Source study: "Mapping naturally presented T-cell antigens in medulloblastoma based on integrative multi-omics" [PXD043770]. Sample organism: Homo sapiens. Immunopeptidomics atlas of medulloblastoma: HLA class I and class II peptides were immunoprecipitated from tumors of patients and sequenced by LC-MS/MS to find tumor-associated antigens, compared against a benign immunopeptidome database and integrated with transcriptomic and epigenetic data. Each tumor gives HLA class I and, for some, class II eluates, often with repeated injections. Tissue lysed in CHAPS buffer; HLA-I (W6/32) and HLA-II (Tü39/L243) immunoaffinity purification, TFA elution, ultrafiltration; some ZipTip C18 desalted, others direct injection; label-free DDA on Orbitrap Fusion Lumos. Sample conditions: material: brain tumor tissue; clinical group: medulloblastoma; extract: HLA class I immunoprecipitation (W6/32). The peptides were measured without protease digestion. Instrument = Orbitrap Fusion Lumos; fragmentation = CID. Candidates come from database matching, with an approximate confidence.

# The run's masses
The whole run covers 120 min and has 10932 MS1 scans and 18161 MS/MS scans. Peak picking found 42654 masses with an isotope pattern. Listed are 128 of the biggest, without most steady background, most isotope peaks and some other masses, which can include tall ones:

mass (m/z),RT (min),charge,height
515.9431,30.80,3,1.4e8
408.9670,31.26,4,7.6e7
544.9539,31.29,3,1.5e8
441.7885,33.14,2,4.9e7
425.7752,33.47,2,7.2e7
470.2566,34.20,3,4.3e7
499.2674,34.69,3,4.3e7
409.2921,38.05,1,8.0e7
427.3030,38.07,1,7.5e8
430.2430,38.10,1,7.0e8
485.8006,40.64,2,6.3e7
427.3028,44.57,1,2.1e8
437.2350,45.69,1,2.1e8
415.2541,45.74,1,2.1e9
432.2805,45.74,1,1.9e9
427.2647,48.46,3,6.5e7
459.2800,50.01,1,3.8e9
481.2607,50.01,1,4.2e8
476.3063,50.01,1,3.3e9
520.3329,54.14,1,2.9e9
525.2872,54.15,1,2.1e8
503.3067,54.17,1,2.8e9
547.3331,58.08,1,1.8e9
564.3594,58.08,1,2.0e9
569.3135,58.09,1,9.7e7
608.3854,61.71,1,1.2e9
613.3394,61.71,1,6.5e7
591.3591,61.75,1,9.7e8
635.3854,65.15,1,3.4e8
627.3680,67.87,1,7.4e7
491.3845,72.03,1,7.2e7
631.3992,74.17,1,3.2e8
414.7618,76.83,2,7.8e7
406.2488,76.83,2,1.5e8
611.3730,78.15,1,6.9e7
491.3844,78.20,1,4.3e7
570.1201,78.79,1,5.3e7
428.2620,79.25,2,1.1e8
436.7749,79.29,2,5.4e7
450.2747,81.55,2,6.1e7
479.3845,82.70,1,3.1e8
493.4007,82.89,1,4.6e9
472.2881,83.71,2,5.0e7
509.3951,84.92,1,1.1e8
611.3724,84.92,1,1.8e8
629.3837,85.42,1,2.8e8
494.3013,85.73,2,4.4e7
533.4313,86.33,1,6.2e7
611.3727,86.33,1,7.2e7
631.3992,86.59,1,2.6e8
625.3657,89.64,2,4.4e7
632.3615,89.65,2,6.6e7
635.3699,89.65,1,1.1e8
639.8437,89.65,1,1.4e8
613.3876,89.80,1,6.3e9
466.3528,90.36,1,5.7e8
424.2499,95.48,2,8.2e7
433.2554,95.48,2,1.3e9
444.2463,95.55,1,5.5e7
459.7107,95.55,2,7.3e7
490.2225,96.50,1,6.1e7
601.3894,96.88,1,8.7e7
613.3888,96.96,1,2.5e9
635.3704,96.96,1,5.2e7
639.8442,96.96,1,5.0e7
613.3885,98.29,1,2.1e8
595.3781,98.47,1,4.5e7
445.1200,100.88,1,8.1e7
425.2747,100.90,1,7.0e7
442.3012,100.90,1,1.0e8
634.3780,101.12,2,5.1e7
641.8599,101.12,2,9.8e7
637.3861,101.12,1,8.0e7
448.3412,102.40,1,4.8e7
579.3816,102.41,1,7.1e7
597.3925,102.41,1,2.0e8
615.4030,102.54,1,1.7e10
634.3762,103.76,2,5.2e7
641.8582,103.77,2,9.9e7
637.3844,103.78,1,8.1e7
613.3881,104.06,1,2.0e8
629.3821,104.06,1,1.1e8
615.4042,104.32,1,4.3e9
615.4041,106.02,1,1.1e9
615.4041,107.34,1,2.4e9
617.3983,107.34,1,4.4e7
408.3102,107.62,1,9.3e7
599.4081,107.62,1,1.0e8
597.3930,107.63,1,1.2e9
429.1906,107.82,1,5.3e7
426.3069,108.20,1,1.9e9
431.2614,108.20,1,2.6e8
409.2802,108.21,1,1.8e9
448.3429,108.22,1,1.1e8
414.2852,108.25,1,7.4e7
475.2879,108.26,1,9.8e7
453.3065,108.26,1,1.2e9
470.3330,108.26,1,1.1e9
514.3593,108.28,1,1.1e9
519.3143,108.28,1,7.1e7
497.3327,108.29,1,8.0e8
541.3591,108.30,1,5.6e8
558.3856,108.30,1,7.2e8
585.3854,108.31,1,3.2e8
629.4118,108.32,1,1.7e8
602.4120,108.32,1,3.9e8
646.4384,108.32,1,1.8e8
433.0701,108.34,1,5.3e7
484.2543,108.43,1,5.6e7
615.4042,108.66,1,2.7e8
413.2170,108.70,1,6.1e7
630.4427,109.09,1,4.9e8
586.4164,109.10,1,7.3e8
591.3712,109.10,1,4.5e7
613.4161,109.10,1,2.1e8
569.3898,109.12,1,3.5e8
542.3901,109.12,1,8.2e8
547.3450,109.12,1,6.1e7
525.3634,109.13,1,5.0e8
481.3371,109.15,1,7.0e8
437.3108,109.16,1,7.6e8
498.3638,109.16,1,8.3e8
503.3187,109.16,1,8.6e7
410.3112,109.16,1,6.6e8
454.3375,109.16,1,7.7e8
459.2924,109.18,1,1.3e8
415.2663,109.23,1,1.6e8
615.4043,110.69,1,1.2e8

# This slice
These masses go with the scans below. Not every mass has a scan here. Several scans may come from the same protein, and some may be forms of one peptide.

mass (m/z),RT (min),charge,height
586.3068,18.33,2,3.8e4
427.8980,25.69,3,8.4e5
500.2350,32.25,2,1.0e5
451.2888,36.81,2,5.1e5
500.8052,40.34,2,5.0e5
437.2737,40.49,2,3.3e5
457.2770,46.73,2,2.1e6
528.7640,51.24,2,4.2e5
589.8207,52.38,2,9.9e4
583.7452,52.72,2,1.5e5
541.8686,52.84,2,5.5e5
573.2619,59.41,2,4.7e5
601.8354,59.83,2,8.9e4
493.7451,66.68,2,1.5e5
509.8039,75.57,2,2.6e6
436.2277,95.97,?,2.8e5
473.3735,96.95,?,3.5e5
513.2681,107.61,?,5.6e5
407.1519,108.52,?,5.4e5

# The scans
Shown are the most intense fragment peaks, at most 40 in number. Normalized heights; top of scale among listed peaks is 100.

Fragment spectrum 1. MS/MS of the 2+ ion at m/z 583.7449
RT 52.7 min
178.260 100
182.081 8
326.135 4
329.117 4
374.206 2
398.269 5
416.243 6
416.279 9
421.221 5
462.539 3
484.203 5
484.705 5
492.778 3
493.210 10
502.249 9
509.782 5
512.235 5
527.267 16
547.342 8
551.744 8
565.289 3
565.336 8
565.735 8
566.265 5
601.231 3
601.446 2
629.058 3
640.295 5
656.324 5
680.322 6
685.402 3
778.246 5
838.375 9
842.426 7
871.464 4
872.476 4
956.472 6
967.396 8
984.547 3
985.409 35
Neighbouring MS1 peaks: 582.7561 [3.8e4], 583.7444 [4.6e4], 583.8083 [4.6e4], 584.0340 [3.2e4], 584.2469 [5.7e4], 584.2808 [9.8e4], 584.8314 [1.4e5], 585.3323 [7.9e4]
Annotation: b10 = 985.409, b9 = 838.375, y1 = 182.081, b10-H2O = 967.396, precursor-CH4SO++ = 551.744, b5 = 566.265, y2 = 329.117, y6 = 601.231
Proposed peptides:
- YPFGTGGSAM[+15.9949]Y (high)
Source protein: Protein transport protein Sec31A (SEC31A, O94979)
Another precursor seems to contribute: DVIAEQSVSGY (2+), giving y3 = 326.135, y5 = 512.235, y6 = 640.295, b6 = 656.324, b8 = 842.426

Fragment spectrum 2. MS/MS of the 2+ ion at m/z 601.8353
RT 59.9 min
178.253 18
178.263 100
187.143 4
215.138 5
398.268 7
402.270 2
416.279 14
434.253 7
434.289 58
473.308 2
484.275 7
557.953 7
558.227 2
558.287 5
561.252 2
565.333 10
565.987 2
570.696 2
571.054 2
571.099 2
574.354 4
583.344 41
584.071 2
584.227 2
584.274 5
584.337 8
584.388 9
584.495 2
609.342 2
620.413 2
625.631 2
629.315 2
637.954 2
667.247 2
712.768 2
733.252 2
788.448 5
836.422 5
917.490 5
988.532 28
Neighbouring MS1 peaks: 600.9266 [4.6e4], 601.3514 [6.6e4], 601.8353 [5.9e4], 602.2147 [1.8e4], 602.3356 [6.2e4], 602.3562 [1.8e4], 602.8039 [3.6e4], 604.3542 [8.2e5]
Annotation: y10 = 988.532, b2 = 215.138, y8 = 788.448, y9 = 917.490, y6 = 574.354, a2 = 187.143, y4 = 402.270, y5 = 473.308, b6 = 629.315
Proposed peptides:
- TLAEDVTAALAK (high)
Source protein: Microtubule-associated protein 2 (MAP2, P11137)

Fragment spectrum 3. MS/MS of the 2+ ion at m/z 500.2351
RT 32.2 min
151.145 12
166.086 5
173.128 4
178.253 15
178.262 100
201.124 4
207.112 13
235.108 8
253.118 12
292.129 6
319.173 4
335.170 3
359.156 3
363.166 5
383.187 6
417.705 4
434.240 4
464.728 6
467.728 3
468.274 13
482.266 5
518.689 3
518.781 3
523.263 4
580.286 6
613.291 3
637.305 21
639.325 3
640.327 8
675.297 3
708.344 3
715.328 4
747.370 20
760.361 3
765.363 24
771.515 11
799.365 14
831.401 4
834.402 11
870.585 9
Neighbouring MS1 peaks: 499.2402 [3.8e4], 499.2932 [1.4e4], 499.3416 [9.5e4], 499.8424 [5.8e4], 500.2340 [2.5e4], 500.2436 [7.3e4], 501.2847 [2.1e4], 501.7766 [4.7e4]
Annotation: y9 = 765.363, y7 = 637.305, a2 = 207.112, b2 = 235.108, y6 = 580.286, y9++ = 383.187, b3 = 292.129, b4 = 363.166, y5 = 523.263, y3 = 319.173, y8 = 708.344, a4 = 335.170
Proposed peptides:
- SFGAGGGFGSR (very high)
Source protein: Keratin, type II cytoskeletal 1 (KRT1, P04264) (or a close relative), a common contaminant

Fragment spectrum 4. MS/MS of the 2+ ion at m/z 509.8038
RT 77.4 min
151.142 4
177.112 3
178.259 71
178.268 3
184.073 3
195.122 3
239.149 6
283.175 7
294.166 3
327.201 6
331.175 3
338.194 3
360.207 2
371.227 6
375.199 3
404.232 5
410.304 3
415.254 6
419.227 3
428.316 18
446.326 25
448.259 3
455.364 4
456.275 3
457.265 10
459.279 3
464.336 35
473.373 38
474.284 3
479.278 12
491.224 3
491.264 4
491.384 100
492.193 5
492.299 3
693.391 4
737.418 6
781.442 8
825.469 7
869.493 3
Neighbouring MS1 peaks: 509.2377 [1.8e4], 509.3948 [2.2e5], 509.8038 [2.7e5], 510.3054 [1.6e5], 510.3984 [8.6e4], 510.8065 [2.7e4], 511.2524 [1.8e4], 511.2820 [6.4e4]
Annotation: nothing assigned
Proposed peptides: no confident match

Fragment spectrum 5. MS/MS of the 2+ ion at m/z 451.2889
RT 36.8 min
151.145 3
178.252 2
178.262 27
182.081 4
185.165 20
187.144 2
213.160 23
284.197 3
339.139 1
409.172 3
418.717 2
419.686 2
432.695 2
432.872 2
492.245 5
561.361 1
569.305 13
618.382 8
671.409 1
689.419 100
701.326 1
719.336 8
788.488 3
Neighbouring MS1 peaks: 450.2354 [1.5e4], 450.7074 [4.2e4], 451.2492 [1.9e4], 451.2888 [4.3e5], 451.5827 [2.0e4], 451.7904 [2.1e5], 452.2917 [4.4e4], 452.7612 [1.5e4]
Annotation: y7 = 689.419, b2 = 213.160, a2 = 185.165, y6 = 618.382, y8 = 788.488, b3 = 284.197, y5 = 561.361, y7-H2O = 671.409
Proposed peptides:
- IVAGSLITK (very high)
Source protein: Pre-mRNA-processing factor 40 homolog A (PRPF40A, O75400)

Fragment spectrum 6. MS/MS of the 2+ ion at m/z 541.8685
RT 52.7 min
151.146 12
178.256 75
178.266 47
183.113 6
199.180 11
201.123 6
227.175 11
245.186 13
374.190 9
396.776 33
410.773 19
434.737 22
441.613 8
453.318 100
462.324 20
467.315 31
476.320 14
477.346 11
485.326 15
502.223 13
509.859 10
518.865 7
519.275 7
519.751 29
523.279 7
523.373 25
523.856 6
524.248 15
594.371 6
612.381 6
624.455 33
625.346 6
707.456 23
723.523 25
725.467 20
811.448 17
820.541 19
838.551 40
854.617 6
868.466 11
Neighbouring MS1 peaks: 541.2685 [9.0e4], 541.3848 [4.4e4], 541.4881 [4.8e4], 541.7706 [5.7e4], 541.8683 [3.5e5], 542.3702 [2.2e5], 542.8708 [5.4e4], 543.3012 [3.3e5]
Annotation: b7 = 838.551, b8-H2O++ = 467.315, b6-H2O = 707.456, b6 = 725.467, b7-H2O = 820.541, b7-H2O++ = 410.773, b8++ = 476.320, y2 = 245.186, y2-H2O = 227.175, y8++ = 477.346, y7 = 854.617, a2 = 201.123, b5-H2O = 594.371, b5 = 612.381
Proposed peptides:
- EVVRKILLL (very high)
Source protein: Unconventional myosin-IXb (MYO9B, Q13459)

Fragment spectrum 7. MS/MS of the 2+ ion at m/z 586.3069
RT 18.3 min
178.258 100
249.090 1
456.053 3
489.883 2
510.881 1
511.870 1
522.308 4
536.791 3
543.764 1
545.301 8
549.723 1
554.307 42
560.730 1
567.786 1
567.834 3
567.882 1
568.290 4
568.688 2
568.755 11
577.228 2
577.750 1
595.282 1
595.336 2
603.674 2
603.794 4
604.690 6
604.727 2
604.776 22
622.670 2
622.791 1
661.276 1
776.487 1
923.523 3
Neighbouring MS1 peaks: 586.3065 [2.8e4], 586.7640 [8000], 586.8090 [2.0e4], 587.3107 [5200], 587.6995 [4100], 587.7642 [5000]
Annotation: nothing assigned
Proposed peptides: not identified

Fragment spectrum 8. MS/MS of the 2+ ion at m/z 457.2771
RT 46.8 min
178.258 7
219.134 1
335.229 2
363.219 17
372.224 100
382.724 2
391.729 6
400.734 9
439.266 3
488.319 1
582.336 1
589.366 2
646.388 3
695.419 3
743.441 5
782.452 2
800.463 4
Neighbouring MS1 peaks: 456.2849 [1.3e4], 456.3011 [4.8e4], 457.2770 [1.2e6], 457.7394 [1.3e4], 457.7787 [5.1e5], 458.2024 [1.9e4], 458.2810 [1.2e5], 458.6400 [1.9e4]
Annotation: y7++ = 372.224, y7-H2O++ = 363.219, y8++ = 400.734, b8++ = 391.729, y7 = 743.441, y8 = 800.463, y6 = 646.388, b7 = 695.419, y5 = 589.366, b8-H2O++ = 382.724, b8 = 782.452, y4 = 488.319, y2 = 219.134, b6 = 582.336
Proposed peptides:
- LGPGTRLSL (very high)
Source protein: Glial fibrillary acidic protein (GFAP, P14136)

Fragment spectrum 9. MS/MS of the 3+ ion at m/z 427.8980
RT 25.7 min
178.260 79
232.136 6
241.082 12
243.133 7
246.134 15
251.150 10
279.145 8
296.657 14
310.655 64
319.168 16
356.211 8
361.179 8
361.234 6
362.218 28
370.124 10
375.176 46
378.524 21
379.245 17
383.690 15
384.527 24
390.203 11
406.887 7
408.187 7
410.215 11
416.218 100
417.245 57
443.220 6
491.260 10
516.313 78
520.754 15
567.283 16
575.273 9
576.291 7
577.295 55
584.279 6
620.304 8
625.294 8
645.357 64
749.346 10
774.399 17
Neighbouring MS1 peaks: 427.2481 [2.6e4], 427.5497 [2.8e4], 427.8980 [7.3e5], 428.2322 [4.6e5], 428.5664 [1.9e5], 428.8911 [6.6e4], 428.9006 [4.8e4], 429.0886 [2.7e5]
Annotation: y4 = 516.313, y5 = 645.357, b5-NH3++ = 310.655, y3 = 417.245, y9++ = 577.295, b6-NH3++ = 375.176, b3-NH3 = 362.218, y6 = 774.399, b3 = 379.245, b9-NH3++ = 567.283, b5++ = 319.168, b4-NH3++ = 246.134, b6++ = 383.690, y8++ = 520.754, b6-NH3 = 749.346, b4-NH3 = 491.260, IH internal = 251.150, b5-NH3 = 620.304, y2-H2O = 243.133, b3-H2O = 361.234, y7-H2O++ = 443.220
Proposed peptides:
- KIHEEEVREL (very high)
Source protein: Glial fibrillary acidic protein (GFAP, P14136)

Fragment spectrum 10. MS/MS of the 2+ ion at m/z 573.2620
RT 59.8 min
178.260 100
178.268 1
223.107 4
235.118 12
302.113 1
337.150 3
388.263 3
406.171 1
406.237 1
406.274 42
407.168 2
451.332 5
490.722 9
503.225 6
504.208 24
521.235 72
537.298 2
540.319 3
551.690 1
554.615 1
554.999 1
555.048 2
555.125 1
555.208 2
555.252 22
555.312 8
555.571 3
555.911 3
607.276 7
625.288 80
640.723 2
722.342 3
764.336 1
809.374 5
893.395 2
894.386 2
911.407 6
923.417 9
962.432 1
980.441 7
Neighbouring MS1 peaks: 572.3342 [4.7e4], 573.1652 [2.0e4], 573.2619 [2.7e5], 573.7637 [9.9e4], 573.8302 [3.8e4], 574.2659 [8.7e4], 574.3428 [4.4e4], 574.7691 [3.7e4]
Annotation: b5 = 625.288, y5 = 521.235, y5-NH3 = 504.208, b2 = 235.118, b9++ = 490.722, b8 = 923.417, b5-H2O = 607.276, b9 = 980.441, y5-H2O = 503.225, y8 = 911.407, b7 = 809.374, y2 = 223.107, y3 = 337.150, b6 = 722.342, y8-H2O = 893.395, y8-NH3 = 894.386, y7 = 764.336, b9-H2O = 962.432, y4-H2O = 406.171
Proposed peptides:
- HPFGWPSNGF (very high)
Source protein: Glutamine synthetase (GLUL, P15104)

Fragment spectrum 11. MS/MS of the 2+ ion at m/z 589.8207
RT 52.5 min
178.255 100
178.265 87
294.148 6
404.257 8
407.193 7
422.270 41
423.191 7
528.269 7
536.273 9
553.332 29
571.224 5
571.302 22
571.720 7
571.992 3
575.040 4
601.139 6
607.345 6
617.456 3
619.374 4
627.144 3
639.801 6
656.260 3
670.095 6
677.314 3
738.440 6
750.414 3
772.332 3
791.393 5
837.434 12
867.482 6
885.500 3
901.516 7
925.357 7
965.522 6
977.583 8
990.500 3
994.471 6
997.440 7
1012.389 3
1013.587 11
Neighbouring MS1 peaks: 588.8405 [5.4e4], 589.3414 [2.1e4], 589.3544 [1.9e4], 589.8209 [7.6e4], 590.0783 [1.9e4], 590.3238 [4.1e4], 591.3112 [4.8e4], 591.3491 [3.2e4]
Annotation: y7 = 837.434, b9 = 1013.587, y4 = 536.273, y3 = 423.191, b7-H2O = 738.440, b8-H2O = 867.482, y2 = 294.148, y6 = 750.414, b8 = 885.500
Proposed peptides:
- EVISTLLEKM[+15.9949] (high)
Source protein: Unconventional myosin-IXb (MYO9B, Q13459)

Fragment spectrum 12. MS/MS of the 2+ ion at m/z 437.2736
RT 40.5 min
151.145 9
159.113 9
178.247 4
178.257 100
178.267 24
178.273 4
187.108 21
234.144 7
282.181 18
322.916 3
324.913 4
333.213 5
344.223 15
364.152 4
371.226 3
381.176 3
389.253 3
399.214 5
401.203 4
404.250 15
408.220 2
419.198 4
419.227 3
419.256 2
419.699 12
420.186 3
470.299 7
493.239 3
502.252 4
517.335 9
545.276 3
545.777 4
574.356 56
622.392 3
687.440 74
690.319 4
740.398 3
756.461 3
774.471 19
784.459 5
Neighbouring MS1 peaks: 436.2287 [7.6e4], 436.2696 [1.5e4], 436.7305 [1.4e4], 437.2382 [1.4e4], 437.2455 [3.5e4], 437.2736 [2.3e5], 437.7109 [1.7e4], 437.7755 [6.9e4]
Annotation: y7 = 687.440, y6 = 574.356, b2 = 187.108, y8 = 774.471, b3-H2O = 282.181, y7++ = 344.223, y4 = 404.250, a2 = 159.113, y5 = 517.335, y2 = 234.144, b5 = 470.299, y3 = 333.213, SLGL internal = 371.226, b7-H2O = 622.392, y8-H2O = 756.461
Proposed peptides:
- VSLGLAVSK (low)
- VSLGIAVSK (low)
The I/L forms fit the peaks equally well.
Source protein: Zinc finger protein 582 (ZNF582, Q96NG8) (or a close relative)

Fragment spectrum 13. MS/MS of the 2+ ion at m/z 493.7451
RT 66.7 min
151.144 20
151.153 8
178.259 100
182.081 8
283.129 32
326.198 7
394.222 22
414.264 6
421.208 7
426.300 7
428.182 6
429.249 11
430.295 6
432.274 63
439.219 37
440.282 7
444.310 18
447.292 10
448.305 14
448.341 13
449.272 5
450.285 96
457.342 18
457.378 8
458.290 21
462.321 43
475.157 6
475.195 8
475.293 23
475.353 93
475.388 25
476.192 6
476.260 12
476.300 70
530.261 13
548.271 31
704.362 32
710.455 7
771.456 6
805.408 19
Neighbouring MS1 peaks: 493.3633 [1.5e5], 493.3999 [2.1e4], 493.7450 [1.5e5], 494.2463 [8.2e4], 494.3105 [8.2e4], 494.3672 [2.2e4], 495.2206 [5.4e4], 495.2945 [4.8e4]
Annotation: y4 = 439.219, b7 = 704.362, y2 = 283.129, b5 = 548.271, b8 = 805.408, b5-H2O = 530.261, y1 = 182.081, y4-H2O = 421.208
Proposed peptides:
- ETFGLGVTY (high)
Source protein: Microtubule-associated protein 2 (MAP2, P11137)

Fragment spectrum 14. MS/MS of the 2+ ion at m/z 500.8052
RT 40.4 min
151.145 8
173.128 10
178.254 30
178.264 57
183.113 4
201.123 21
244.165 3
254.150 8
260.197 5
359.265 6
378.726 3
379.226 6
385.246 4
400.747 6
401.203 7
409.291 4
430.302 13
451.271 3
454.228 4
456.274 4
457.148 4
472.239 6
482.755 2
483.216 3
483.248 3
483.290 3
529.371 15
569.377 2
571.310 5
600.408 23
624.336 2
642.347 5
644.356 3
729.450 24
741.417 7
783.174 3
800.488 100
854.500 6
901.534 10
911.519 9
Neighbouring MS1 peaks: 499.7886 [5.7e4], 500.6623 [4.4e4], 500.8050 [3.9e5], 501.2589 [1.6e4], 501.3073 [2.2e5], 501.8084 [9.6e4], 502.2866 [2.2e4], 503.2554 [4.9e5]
Annotation: y8 = 800.488, y7 = 729.450, y6 = 600.408, b2 = 201.123, y5 = 529.371, y4 = 430.302, y9 = 901.534, a2 = 173.128, b3-H2O = 254.150, b4 = 401.203, b8 = 741.417, y3 = 359.265, b9 = 854.500, b5 = 472.239, y8++ = 400.747, y2 = 260.197, b6 = 571.310, b7 = 642.347, b2-H2O = 183.113, b5-H2O = 454.228, y9++ = 451.271, a3 = 244.165, b7-H2O = 624.336
Proposed peptides:
- VTAEAVAVLK (very high)
Source protein: Microtubule-associated protein 2 (MAP2, P11137)

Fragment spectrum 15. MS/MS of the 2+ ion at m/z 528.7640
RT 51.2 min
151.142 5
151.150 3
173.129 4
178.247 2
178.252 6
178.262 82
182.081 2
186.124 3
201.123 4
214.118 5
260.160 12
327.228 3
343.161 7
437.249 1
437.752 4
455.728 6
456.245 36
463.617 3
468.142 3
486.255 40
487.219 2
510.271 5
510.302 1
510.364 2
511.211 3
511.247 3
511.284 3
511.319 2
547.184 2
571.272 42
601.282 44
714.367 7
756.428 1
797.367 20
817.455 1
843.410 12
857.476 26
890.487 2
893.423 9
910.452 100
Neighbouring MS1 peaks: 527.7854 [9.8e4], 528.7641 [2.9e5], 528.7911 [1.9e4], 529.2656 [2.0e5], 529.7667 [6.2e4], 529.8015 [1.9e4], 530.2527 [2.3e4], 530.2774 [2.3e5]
Annotation: b8 = 910.452, y5 = 601.282, b5 = 571.272, y4 = 486.255, b4 = 456.245, b7 = 797.367, y2 = 260.160, y7 = 843.410, b8-NH3 = 893.423, b3 = 343.161, y6 = 714.367, b2 = 214.118, a2 = 186.124
Proposed peptides:
- NVEIDPEIQ (high)
- NVELDPEIQ (very low)
The I/L forms fit the peaks equally well.
Source protein: Keratin, type II cytoskeletal 1 (KRT1, P04264) (or a close relative), a common contaminant

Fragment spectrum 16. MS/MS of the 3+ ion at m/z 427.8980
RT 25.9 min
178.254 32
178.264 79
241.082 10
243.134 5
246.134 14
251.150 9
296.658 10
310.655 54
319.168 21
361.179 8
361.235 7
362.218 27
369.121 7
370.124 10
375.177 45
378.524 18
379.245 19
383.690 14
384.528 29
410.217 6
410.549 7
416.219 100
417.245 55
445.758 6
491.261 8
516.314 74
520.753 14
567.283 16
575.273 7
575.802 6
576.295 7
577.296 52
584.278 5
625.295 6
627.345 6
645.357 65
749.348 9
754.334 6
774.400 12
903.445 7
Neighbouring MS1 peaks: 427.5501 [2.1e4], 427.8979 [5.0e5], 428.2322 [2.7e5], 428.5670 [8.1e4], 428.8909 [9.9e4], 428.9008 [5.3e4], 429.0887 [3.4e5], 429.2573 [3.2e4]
Same precursor as scan 9 and at about the same time. The peaks in common include that scan's b5++, b6++, y3, y4, y5, y6, y8++ and y9++.
Annotation: y4 = 516.314, y5 = 645.357, y3 = 417.245, b5-NH3++ = 310.655, y9++ = 577.296, b6-NH3++ = 375.177, b3-NH3 = 362.218, b5++ = 319.168, b3 = 379.245, b9-NH3++ = 567.283, b4-NH3++ = 246.134, b6++ = 383.690, y8++ = 520.753, y6 = 774.400, b6-NH3 = 749.348, IH internal = 251.150, b4-NH3 = 491.261, y7 = 903.445, b3-H2O = 361.235, b9++ = 575.802, y5-H2O = 627.345, y2-H2O = 243.134
Proposed peptides:
- KIHEEEVREL (very high)
Source protein: Glial fibrillary acidic protein (GFAP, P14136)

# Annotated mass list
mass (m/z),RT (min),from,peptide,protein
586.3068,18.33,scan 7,unknown,-
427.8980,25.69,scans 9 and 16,KIHEEEVREL,GFAP
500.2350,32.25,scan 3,SFGAGGGFGSR,"KRT1 (or a close relative), a contaminant"
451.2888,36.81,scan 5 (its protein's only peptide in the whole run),IVAGSLITK,PRPF40A (rests on one peptide)
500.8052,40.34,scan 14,VTAEAVAVLK,MAP2
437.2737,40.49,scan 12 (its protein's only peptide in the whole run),VSLGLAVSK (I or L uncertain),ZNF582 (or a close relative) (rests on one peptide)
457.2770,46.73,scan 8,LGPGTRLSL,GFAP
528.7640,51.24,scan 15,NVEIDPEIQ,"KRT1 (or a close relative), a contaminant"
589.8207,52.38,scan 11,EVISTLLEKM[+15.9949],MYO9B
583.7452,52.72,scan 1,YPFGTGGSAM[+15.9949]Y,SEC31A
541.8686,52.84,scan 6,EVVRKILLL,MYO9B
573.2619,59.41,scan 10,HPFGWPSNGF,GLUL
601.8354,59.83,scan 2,TLAEDVTAALAK,MAP2
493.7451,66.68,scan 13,ETFGLGVTY,MAP2
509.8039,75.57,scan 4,"probably a PEG-type polymer or detergent, in a series with steps of C2H4O",-
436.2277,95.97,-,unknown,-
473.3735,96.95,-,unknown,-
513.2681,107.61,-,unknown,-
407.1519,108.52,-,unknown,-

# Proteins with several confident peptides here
- Scans 2, 13 and 14: 3 peptides of Microtubule-associated protein 2 (MAP2, P11137). These scans cover residues 98-107, 988-996 and 1813-1824 of its 1827 residues.
- Scans 3 and 15: 2 peptides of Keratin, type II cytoskeletal 1 (KRT1, P04264), a common contaminant. These scans cover residues 55-65 and 166-174 of its 644 residues. 1 of the peptides could also come from a close relative.
- Scans 6 and 11: 2 peptides of Unconventional myosin-IXb (MYO9B, Q13459). These scans cover residues 915-924 and 955-963 of its 2157 residues.
- Scans 8, 9 and 16: 2 peptides of Glial fibrillary acidic protein (GFAP, P14136). These scans cover residues 31-39 and 202-211 of its 432 residues.